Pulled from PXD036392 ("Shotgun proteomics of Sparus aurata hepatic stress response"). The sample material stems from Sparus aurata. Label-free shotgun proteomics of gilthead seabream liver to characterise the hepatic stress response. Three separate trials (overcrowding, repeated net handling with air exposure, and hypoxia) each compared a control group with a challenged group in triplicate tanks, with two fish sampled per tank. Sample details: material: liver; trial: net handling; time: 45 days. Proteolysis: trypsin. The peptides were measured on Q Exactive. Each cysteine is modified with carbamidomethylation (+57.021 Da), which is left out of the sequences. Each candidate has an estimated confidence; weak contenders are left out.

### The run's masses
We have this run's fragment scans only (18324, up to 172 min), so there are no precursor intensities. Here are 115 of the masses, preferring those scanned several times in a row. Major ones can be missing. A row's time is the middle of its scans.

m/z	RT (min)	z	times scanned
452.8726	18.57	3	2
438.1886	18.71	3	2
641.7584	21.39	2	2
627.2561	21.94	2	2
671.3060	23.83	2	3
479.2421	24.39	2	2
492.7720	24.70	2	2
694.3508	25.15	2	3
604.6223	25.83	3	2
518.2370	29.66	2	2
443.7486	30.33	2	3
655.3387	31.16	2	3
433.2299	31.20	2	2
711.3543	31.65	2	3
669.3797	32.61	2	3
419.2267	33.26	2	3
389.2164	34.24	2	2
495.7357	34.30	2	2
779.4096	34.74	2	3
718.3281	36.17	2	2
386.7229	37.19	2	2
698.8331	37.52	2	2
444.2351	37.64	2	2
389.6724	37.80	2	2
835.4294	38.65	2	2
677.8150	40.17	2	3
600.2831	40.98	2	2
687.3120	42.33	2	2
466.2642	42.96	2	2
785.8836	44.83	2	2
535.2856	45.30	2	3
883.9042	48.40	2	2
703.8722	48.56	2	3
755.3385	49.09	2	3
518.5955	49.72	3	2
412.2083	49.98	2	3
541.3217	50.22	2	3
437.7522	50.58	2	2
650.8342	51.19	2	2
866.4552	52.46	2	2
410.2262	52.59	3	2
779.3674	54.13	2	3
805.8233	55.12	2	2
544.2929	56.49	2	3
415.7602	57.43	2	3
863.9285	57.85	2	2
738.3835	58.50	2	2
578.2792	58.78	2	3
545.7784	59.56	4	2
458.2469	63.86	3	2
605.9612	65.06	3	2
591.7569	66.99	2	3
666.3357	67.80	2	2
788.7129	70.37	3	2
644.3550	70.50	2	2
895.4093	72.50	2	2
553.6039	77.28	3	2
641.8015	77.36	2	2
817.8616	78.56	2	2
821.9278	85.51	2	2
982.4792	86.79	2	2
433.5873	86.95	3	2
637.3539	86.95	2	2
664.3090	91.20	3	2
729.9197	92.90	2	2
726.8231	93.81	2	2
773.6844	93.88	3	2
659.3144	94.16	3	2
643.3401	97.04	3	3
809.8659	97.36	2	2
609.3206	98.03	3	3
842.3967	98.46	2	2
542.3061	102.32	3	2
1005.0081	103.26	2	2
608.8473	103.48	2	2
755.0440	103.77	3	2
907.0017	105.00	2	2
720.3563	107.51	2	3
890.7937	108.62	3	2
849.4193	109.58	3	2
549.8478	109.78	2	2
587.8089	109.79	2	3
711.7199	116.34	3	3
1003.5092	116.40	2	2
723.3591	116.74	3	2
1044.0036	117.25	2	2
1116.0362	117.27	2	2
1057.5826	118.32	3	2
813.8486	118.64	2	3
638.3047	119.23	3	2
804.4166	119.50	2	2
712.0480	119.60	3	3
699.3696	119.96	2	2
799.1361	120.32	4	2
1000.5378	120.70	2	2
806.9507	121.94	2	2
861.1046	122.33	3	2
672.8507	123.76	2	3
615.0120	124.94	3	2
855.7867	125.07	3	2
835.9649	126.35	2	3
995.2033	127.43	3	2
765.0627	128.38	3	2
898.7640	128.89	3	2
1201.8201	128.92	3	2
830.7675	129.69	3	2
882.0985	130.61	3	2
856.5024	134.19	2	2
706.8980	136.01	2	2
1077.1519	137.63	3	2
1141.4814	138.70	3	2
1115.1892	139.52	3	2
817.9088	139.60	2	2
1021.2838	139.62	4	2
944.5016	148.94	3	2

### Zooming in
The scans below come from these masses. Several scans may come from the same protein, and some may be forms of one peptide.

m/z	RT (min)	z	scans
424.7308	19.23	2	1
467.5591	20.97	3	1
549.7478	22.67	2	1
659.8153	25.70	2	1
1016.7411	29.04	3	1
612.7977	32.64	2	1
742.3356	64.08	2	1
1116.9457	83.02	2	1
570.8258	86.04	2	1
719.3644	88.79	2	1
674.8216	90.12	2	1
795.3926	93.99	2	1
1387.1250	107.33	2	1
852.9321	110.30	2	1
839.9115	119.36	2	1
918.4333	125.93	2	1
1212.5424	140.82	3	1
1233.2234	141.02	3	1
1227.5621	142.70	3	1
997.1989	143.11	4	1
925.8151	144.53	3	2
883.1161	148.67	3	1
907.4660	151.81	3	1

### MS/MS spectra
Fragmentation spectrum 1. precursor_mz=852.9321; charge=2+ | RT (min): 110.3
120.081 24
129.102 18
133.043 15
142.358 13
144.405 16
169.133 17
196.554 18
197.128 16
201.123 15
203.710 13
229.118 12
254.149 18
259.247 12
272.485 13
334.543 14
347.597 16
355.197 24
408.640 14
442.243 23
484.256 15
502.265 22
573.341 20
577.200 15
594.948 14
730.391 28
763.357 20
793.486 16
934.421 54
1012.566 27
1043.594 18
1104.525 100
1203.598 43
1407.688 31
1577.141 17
Possible sequences: {"TPVGFVGLGNMGTPMAR": 0.90}
Source protein: 3-hydroxyisobutyrate dehydrogenase (hibadha, A0A671Y5D6)
Ions assigned: 1104.525: y11, 934.421: y9, 1203.598: y12, 1407.688: y14, 355.197: b4, 120.081: F immonium, 502.265: b5, 763.357: y7, 254.149: internal PVG, 169.133: internal PV-CO, 197.128: internal PV, 484.256: b5-H2O

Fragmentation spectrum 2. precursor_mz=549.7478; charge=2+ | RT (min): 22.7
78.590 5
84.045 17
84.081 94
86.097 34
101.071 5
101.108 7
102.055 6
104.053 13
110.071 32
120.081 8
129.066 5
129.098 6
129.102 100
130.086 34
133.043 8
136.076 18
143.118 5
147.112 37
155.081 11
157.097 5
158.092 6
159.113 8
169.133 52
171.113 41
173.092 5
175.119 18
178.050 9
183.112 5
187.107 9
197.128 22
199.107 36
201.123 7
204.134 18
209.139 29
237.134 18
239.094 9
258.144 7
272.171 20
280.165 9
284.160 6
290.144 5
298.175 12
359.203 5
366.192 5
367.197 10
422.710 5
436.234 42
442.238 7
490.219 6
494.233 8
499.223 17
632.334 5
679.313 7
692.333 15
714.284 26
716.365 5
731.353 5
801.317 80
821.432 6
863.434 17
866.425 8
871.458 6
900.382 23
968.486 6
Possible sequences: {"TPVSYSCER": 0.99}
Source protein: Complement C3-like (LOC115582857, A0A671YR33)
Ions assigned: 801.317: y6, 171.113: a2, 199.107: b2, 714.284: y5, 900.382: y7, 175.119: y1, 136.076: Y immonium, 499.223: y8 2+, 84.045: E-H2O immonium, 298.175: b3, 367.197: b4-H2O, 280.165: b3-H2O, 133.043: C(cam) immonium, 490.219: y8-H2O 2+, 102.055: E immonium, 158.092: y1-NH3, 284.160: internal PVS

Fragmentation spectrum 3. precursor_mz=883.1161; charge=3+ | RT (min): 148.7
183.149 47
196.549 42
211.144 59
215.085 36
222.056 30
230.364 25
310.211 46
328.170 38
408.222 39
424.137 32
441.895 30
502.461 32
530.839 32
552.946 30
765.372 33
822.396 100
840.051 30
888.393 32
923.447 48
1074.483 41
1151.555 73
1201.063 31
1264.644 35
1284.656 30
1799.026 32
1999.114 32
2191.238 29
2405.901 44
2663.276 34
Possible sequences: {"MTLLCESAPAPLVLDLTGDLENFK": 0.90}
Source protein: Rho GDP-dissociation inhibitor 1 (ARHGDIA, A0A671YPH1)
Ions assigned: 822.396: y7, 1151.555: y10, 211.144: internal PL, 923.447: y8, 183.149: internal PL-CO, 310.211: internal PLV, 1074.483: b10, 408.222: y3, 328.170: b3-H2O, 215.085: b2-H2O, 1264.644: y11, 765.372: y6, 888.393: b8-H2O, 1284.656: b12

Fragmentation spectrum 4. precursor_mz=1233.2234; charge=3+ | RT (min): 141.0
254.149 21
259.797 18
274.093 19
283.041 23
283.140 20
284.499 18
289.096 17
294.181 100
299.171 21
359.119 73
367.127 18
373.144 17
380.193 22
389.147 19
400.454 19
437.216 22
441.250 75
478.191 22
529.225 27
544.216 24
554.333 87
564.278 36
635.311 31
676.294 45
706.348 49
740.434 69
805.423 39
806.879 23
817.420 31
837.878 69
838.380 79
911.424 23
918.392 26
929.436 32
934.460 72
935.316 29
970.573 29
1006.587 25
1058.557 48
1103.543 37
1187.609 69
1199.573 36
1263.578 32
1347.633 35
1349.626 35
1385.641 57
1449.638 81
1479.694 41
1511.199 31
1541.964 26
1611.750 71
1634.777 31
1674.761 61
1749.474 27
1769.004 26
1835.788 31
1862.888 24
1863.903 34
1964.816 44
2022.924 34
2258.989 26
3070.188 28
Possible sequences: {"GIQDDFPGVPTHLDAAVECPQGECM[Oxidation]TDSVLFFK as its M+1 isotope": 0.85}
Source protein: Hemopexin (hpxb, A0A671UBA2)
Ions assigned: 294.181: y2, 554.333: y4, 1449.638: y12, 838.380: y14 2+ isotope, 441.250: y3, 359.119: internal QDD, 837.878: y14 2+, 740.434: y6, 1674.761: y14, 1385.641: y12-CH4SO, 676.294: b6, 1103.543: y9, 1199.573: y10-CH4SO, 564.278: internal PTHLD, 2022.924: b19, 1863.903: b18 isotope, 929.436: b9, 1263.578: y10, 1634.777: b16, 1511.199: y27 2+, 635.311: internal PTHLDA, 529.225: b5, 1862.888: b18, 911.424: b9-H2O, 437.216: internal HLDA, 299.171: b3, 254.149: internal PGV, 283.140: internal PQG, 389.147: internal VEC

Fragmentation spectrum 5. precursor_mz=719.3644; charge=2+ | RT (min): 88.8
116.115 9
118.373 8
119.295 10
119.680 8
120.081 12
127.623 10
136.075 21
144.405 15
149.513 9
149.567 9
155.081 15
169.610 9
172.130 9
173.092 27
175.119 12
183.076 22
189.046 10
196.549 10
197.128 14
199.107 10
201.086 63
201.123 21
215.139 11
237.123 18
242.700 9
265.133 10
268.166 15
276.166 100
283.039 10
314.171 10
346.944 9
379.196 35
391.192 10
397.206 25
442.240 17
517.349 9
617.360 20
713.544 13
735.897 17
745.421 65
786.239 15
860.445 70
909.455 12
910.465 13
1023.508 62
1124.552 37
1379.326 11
Possible sequences: {"EALTYDGALLDTR": 0.99}
Source protein: Eukaryotic translation initiation factor 4H (EIF4H, A0A671TVN6)
Ions assigned: 276.166: y2, 860.445: y8, 745.421: y7, 201.086: b2, 1023.508: y9, 1124.552: y10, 173.092: a2, 397.206: b4-H2O, 183.076: b2-H2O, 136.075: Y immonium, 617.360: y5, 197.128: internal LT-H2O, 175.119: y1, 215.139: internal LT, 391.192: y3, 314.171: b3

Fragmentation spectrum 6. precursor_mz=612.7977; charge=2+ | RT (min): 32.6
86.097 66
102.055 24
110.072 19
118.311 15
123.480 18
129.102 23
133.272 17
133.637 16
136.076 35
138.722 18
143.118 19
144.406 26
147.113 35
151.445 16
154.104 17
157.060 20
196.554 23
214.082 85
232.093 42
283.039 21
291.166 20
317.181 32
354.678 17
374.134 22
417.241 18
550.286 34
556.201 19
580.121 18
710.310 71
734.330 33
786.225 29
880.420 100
Possible sequences: {"SSGLGICTGTGSK": 0.99}
Source protein: NAD kinase 2, mitochondrial (NADK2, A0A671UWC1)
Ions assigned: 880.420: y9, 214.082: b3-H2O, 710.310: y7, 86.097: L/I immonium, 232.093: b3, 147.113: y1, 550.286: y6, 129.102: y1-H2O, 291.166: y3, 157.060: b2-H2O

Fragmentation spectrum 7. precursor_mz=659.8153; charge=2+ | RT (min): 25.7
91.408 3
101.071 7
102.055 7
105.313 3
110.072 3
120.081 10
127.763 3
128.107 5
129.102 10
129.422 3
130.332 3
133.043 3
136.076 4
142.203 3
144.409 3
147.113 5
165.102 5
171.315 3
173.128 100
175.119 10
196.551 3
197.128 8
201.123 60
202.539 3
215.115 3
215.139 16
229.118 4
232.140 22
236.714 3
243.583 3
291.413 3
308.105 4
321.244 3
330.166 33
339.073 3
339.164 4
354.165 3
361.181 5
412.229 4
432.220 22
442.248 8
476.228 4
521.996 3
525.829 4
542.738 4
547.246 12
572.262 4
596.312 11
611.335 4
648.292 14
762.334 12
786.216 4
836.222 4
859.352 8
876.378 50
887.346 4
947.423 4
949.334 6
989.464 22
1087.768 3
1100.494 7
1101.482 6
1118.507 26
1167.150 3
Possible sequences: {"TVEINNTDAEGR": 0.99}
Source protein: Aminopeptidase like 1 (NPEPL1, A0A671YI76)
Ions assigned: 173.128: a2, 201.123: b2, 876.378: y8, 330.166: b3, 1118.507: y10, 232.140: y2, 432.220: y4, 989.464: y9, 648.292: y6, 762.334: y7, 547.246: y5, 175.119: y1, 859.352: y8-NH3, 102.055: E immonium, 1100.494: y10-H2O, 1101.482: y10-NH3, 361.181: y3, 229.118: internal VE, 215.115: y2-NH3

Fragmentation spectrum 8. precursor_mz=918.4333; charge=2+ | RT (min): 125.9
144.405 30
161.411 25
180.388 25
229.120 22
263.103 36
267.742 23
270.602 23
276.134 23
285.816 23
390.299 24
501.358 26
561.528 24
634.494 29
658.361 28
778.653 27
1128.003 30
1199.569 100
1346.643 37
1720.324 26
Possible sequences: {"FDVQFPDNNWISPEK": 0.60}
Source protein: DnaJ homolog subfamily A member 2 (DNAJA2, A0A671TQJ4), if the peptide is right
Ions assigned: 1199.569: y10, 1346.643: y11, 263.103: b2

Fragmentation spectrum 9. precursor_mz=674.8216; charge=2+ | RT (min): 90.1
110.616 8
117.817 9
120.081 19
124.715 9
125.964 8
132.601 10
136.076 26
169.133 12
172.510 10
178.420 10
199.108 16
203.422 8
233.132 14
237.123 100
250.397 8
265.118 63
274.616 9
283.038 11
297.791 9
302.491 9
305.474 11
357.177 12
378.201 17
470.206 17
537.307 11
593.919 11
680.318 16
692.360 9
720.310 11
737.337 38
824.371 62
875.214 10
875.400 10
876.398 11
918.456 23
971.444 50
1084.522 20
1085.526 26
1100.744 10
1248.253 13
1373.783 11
Possible sequences: {"TYLFSGPNYMR": 0.99}
Source protein: Hemopexin (hpxb, A0A671UBA2)
Ions assigned: 237.123: a2, 265.118: b2, 824.371: y7, 971.444: y8, 737.337: y6, 1085.526: y9 isotope, 136.076: Y immonium, 1084.522: y9, 120.081: F immonium, 378.201: b3, 680.318: y5, 720.310: y6-NH3

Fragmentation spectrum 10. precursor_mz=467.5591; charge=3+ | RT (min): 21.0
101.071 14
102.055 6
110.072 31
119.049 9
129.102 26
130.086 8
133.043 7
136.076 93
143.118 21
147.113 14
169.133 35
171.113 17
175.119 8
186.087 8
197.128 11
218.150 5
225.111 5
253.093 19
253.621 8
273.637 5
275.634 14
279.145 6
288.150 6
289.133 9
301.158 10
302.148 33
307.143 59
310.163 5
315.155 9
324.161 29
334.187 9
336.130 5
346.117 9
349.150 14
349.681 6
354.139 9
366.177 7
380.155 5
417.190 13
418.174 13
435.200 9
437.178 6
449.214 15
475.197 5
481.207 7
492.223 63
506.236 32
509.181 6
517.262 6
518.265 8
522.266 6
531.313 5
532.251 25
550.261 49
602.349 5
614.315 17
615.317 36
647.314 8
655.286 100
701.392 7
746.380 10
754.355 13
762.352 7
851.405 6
Possible sequences: no peptide assigned

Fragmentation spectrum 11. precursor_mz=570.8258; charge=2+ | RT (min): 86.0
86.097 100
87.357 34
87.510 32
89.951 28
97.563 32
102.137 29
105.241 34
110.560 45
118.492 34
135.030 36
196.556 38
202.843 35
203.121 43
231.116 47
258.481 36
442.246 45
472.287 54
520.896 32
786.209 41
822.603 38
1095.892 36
Possible sequences: {"MVIPVESPIR": 0.60}
Source protein: Cytochrome c oxidase subunit 2 (CO2, A0A2D1CGF3), if the peptide is right
Ions assigned: 86.097: L/I immonium, 472.287: y4, 231.116: b2, 203.121: a2

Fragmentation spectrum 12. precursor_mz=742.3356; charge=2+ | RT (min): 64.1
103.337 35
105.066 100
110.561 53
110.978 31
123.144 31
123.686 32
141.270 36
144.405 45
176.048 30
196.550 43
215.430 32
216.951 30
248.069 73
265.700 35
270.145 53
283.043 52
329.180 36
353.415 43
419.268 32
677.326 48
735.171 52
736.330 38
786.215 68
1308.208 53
Possible sequences: {"SCLGQNFAQMEAK": 0.60}
Source protein: Cholesterol 24-hydroxylase (LOC115573549, A0A671V6V6), if the peptide is right
Ions assigned: 248.069: b2, 677.326: y6, 329.180: y3-H2O

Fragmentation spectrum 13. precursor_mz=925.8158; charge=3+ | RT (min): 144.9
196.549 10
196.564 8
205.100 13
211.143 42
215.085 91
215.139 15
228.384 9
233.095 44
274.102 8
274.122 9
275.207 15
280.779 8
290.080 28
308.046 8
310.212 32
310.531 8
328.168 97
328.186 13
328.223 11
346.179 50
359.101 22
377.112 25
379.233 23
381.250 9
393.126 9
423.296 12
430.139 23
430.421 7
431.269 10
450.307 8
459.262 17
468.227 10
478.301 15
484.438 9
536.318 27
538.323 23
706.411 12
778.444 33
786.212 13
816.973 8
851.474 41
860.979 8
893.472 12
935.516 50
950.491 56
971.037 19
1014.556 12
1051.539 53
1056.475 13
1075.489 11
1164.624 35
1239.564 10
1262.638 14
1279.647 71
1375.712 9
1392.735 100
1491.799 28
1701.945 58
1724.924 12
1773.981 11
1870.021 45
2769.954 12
Relative to scan 3, the neutral mass is about 128.10 Da heavier. Moved by the same mass: scan 3's y3 to 536.318 (y4 here), y6 to 893.472 (y7 here), y7 to 950.491 (y8 here), y8 to 1051.539 (y9 here), y10 to 1279.647 (y11 here).
Possible sequences: {"MTLLCESAPAPLVLDLTGDLENFKK": 0.99}
Source protein: Rho GDP-dissociation inhibitor 1 (ARHGDIA, A0A671YPH1)
Ions assigned: 1392.735: y12, 328.168: b3-H2O, 215.085: b2-H2O, 1279.647: y11, 1701.945: y15, 950.491: y8, 1051.539: y9, 935.516: y17 2+, 346.179: b3, 1870.021: y17, 233.095: b2, 211.143: internal PL, 851.474: y15 2+, 1164.624: y10, 778.444: y6, 310.212: internal PLV, 1491.799: y13, 290.080: internal CE, 536.318: y4, 377.112: internal CES, 538.323: internal PLVLD, 379.233: internal PAPL, 359.101: internal CES-H2O, 971.037: y18 2+, 459.262: b4, 478.301: internal PAPLV, 215.139: internal TL, 275.207: y2, 1056.475: b10-H2O, 205.100: a2, 328.186: internal VLD, 423.296: internal PLVL, 1014.556: y19 2+, 893.472: y7, 328.223: internal TLL, 431.269: a4, 381.250: internal APLV, 274.122: internal LC, 1375.712: y12-NH3, 274.102: internal TGD

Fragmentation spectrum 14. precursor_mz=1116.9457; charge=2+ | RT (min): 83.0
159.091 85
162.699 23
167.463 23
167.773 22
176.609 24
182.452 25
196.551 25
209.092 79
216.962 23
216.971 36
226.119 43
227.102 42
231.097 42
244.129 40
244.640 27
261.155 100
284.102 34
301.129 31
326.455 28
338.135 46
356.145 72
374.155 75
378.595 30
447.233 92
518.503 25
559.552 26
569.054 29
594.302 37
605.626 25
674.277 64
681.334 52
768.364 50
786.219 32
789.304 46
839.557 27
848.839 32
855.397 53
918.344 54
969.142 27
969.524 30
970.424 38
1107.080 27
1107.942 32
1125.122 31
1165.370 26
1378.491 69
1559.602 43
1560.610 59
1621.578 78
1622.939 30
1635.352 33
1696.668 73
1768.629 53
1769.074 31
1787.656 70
Possible sequences: {"[Acetyl]-TTEYHDETEDDSSSFWNK": 0.99}
Source protein: C-type lectin domain family 10 member A (CLEC10A, A0A0E3EKP6)
Ions assigned: 261.155: y2, 447.233: y3, 159.091: W immonium, 1621.578: b14-H2O, 374.155: b3, 1696.668: y14, 356.145: b3-H2O, 1378.491: b11, 674.277: b5, 1560.610: y13 isotope, 918.344: b7, 1768.629: b15-H2O, 855.397: y7, 681.334: y5, 768.364: y6, 789.304: b6, 1559.602: y13, 231.097: internal TE, 227.102: b2-H2O, 244.129: y2-NH3, 970.424: y8, 594.302: y4, 848.839: y14 2+, 1107.942: parent-H2O 2+, 301.129: internal YH

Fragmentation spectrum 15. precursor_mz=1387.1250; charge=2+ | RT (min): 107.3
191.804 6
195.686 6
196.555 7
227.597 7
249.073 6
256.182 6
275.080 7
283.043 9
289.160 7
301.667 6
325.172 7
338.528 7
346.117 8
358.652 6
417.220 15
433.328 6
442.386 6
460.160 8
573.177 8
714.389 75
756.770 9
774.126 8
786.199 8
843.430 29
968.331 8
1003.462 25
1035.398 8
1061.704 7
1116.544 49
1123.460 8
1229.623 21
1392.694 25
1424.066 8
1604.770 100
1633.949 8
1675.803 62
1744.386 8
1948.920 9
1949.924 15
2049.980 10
Possible sequences: {"YTNCGQTCIAPDYILCEPSIQNR": 0.99}
Source protein: Aldehyde dehydrogenase (aldh3a2b, A0A671W9Z7)
Ions assigned: 1604.770: y13, 714.389: y6, 1675.803: y14, 1116.544: y9, 843.430: y7, 1392.694: y11, 1003.462: y8, 1229.623: y10, 417.220: y3, 1949.924: y16 isotope, 2049.980: y17, 1948.920: y16, 968.331: b8-NH3, 460.160: internal NCGQ, 346.117: internal CGQ, 275.080: internal NC, 289.160: y2

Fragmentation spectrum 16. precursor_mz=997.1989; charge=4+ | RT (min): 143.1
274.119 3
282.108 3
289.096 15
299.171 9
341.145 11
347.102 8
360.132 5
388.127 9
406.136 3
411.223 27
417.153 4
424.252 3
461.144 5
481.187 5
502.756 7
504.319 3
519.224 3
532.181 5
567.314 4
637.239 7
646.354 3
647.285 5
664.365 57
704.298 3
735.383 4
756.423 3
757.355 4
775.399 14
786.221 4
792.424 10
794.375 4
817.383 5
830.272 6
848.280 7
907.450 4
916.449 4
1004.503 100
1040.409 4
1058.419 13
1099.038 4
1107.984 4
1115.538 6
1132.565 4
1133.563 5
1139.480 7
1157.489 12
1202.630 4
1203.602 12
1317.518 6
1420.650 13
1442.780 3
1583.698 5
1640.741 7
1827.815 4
Possible sequences: {"DACQGDSGGPLVCSGTLQGIVSWGYGCAQPDQPGVYTK": 0.90}
Source protein: trypsin (LOC115566650, A0A671WIX1)
Ions assigned: 1004.503: y9, 664.365: y6, 411.223: y3, 289.096: internal CQ, 775.399: y7-NH3, 1420.650: y13, 1058.419: b11, 1157.489: b12, 1203.602: y11, 341.145: internal QPD, 792.424: y7, 299.171: internal LQG, 347.102: b3, 502.756: y9 2+, 848.280: b9, 1139.480: b12-H2O, 1640.741: y15, 1317.518: b13, 1115.538: y10-NH3, 830.272: b9-H2O, 1133.563: y10 isotope, 532.181: b5, 360.132: internal ACQ, 461.144: internal CQGD, 1132.565: y10, 417.153: internal ACQG, 1040.409: b11-H2O, 907.450: y8, 567.314: y5, 406.136: internal CSGT, 646.354: y6-H2O, 274.119: internal SW

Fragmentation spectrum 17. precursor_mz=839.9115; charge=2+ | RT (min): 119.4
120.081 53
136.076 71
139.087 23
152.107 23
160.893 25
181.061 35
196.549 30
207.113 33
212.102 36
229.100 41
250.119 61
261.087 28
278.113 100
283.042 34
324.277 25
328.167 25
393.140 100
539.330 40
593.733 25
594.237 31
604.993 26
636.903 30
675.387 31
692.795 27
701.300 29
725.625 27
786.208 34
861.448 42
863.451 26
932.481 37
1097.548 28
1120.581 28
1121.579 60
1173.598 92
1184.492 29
Possible sequences: {"NYDLPGDVLSEELSK": 0.60}
Source protein: E3 UFM1-protein ligase 1 (UFL1, A0A671U920), if the peptide is right
Ions assigned: 393.140: b3, 278.113: b2, 1173.598: y11, 136.076: Y immonium, 250.119: a2, 261.087: b2-NH3

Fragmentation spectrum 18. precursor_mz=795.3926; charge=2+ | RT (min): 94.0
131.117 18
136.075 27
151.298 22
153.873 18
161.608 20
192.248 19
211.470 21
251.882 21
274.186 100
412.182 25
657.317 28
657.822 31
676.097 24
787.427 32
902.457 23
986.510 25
Possible sequences: no confident match

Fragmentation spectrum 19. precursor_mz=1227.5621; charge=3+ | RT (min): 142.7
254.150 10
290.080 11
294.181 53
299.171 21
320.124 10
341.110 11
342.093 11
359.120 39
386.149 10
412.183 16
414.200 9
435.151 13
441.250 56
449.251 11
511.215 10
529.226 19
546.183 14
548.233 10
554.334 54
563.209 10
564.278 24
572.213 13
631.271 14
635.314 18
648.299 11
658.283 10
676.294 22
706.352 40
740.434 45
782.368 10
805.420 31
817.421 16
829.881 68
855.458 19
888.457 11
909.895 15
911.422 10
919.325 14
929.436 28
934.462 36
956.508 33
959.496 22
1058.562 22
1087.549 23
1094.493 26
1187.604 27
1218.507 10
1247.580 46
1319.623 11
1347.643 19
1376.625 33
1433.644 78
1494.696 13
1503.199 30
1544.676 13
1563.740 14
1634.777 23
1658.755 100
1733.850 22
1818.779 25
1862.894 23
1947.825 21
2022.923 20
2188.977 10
Possible sequences: {"GIQDDFPGVPTHLDAAVECPQGECMTDSVLFFK": 0.99}
Source protein: Hemopexin (hpxb, A0A671UBA2)
Ions assigned: 1658.755: y14, 1433.644: y12, 829.881: y14 2+, 441.250: y3, 554.334: y4, 294.181: y2, 1247.580: y10, 740.434: y6, 359.120: internal QDD, 1376.625: y11, 956.508: y8, 1503.199: y27 2+, 929.436: b9, 1818.779: y15, 564.278: internal PTHLD, 1634.777: b16, 1862.894: b18, 1087.549: y9, 676.294: b6, 1733.850: b17, 1947.825: y16, 299.171: b3, 2022.923: b19, 855.458: y7, 529.226: b5, 635.314: internal PTHLDA, 412.183: internal PQGE, 909.895: y15 2+, 1563.740: b15, 1544.676: y13-NH3, 572.213: internal PQGEC, 435.151: internal MTDS, 648.299: a6, 290.080: internal EC, 449.251: internal PTHL, 254.150: internal PGV, 386.149: internal CPQ, 511.215: b5-H2O, 782.368: b15 2+, 911.422: b9-H2O, 2188.977: y19, 658.283: b6-H2O, 414.200: b4

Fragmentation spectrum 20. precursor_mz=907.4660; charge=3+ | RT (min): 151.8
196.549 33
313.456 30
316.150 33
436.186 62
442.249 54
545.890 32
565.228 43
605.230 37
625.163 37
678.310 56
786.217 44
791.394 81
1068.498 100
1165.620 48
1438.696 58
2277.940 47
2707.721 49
Possible sequences: {"LGQSEVQLVQTVVDGVNYLIECEK": 0.90}
Source protein: Creatine kinase U-type, mitochondrial (CKMT1A, A0A671XXI4)
Ions assigned: 1068.498: y8, 791.394: y6, 436.186: y3, 1438.696: y12, 678.310: y5, 1165.620: b11-H2O, 565.228: y4, 316.150: internal SEV

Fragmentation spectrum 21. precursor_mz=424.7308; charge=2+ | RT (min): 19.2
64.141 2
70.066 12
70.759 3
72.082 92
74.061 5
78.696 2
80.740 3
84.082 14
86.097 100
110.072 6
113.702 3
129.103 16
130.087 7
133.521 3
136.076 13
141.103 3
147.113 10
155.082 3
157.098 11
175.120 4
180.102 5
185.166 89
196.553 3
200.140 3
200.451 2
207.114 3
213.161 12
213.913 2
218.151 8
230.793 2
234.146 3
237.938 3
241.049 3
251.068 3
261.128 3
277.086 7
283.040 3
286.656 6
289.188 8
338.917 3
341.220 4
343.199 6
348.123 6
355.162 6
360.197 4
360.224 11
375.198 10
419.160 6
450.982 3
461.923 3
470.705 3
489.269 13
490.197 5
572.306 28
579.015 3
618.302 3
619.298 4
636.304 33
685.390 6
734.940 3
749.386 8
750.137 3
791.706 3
Possible sequences: {"VIM[Oxidation]EAAAK": 0.99}
Source protein: Aldehyde dehydrogenase (aldh3a2b, A0A671W9Z7)
Ions assigned: 86.097: L/I immonium, 72.082: V immonium, 185.166: a2, 636.304: y6, 572.306: y6-CH4SO, 129.103: y1-H2O, 84.082: K-NH3 immonium, 489.269: y5, 213.161: b2, 360.224: y4, 147.113: y1, 375.198: y7 2+, 289.188: y3, 218.151: y2, 749.386: y7, 277.086: internal M[Oxidation]E, 130.087: y1-NH3, 348.123: internal M[Oxidation]EA, 343.199: y4-NH3, 685.390: y7-CH4SO, 419.160: internal M[Oxidation]EAA, 360.197: b3, 261.128: internal IM[Oxidation], 200.140: y2-H2O

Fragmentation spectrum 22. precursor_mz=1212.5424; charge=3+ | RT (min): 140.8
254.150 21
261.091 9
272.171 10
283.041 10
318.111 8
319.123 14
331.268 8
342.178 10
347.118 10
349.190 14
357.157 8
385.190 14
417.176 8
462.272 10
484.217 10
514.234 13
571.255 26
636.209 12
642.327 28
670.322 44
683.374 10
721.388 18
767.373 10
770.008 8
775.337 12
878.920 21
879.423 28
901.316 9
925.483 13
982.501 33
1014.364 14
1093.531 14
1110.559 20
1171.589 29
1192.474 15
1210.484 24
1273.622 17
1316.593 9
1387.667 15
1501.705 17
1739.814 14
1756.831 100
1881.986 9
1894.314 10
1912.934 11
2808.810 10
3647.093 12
Possible sequences: {"CWSSDTYNPVPGVMEGVPSANNYQGGFGTTLMAK": 0.90}
Source protein: 3-hydroxyisobutyrate dehydrogenase (hibadha, A0A671Y5D6)
Ions assigned: 1756.831: y17, 982.501: y10, 879.423: y17 2+ isotope, 571.255: internal PGVMEG, 1210.484: b10, 878.920: y17 2+, 254.150: internal VPG, 1110.559: y11, 721.388: y7, 1501.705: y14, 1273.622: y12, 1192.474: b10-H2O, 1387.667: y13, 349.190: y3, 1093.531: y11-NH3, 385.190: internal PGVM, 1739.814: y17-NH3, 1014.364: b8, 319.123: a2, 514.234: internal PGVME, 925.483: y9, 636.209: b5, 1912.934: y19, 462.272: y4, 347.118: b2, 484.217: internal PSANN, 261.091: internal ME, 318.111: internal MEG

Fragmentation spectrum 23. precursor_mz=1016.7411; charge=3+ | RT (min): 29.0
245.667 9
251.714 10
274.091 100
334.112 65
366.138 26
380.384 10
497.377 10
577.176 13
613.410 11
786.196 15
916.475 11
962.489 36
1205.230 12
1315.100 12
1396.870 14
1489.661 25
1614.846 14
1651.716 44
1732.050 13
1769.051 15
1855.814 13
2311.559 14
Possible sequences: no peptide assigned

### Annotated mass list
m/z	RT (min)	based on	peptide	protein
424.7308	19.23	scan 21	VIM[Oxidation]EAAAK	aldh3a2b
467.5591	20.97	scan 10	not assigned	-
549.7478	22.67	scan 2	TPVSYSCER	Complement C3-like (A0A671YR33)
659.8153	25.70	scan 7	TVEINNTDAEGR	NPEPL1
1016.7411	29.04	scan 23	not assigned	-
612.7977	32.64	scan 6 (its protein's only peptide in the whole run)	SSGLGICTGTGSK	NADK2 (rests on one peptide)
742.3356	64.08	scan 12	SCLGQNFAQMEAK (uncertain)	Cholesterol 24-hydroxylase (A0A671V6V6), if the peptide is right
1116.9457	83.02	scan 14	[Acetyl]-TTEYHDETEDDSSSFWNK	CLEC10A
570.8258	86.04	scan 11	MVIPVESPIR (uncertain)	CO2, if the peptide is right
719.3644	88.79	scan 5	EALTYDGALLDTR	EIF4H
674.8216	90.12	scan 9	TYLFSGPNYMR	hpxb
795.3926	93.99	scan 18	not assigned	-
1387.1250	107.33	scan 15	YTNCGQTCIAPDYILCEPSIQNR	aldh3a2b
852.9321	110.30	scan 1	TPVGFVGLGNMGTPMAR	hibadha
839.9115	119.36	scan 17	NYDLPGDVLSEELSK (uncertain)	UFL1, if the peptide is right
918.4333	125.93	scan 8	FDVQFPDNNWISPEK (uncertain)	DNAJA2, if the peptide is right
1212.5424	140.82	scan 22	CWSSDTYNPVPGVMEGVPSANNYQGGFGTTLMAK	hibadha
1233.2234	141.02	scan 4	GIQDDFPGVPTHLDAAVECPQGECM[Oxidation]TDSVLFFK as its M+1 isotope	hpxb
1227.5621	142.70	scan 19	GIQDDFPGVPTHLDAAVECPQGECMTDSVLFFK	hpxb
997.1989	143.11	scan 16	DACQGDSGGPLVCSGTLQGIVSWGYGCAQPDQPGVYTK	trypsin (A0A671WIX1)
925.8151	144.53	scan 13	MTLLCESAPAPLVLDLTGDLENFKK	ARHGDIA
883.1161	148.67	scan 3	MTLLCESAPAPLVLDLTGDLENFK	ARHGDIA
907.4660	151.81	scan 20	LGQSEVQLVQTVVDGVNYLIECEK	CKMT1A

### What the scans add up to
- Scans 1 and 22: 2 peptides of 3-hydroxyisobutyrate dehydrogenase (hibadha, A0A671Y5D6). These scans cover residues 33-49 and 244-277 of its 329 residues.
- Scans 3 and 13: 2 peptides of Rho GDP-dissociation inhibitor 1 (ARHGDIA, A0A671YPH1). These scans cover residues 75-99 of its 204 residues.
- Scans 4, 9 and 19: 2 peptides of Hemopexin (hpxb, A0A671UBA2). These scans cover residues 132-164 and 262-272 of its 435 residues.
- Scans 15 and 21: 2 peptides of Aldehyde dehydrogenase (aldh3a2b, A0A671W9Z7). These scans cover residues 195-202 and 237-259 of its 507 residues.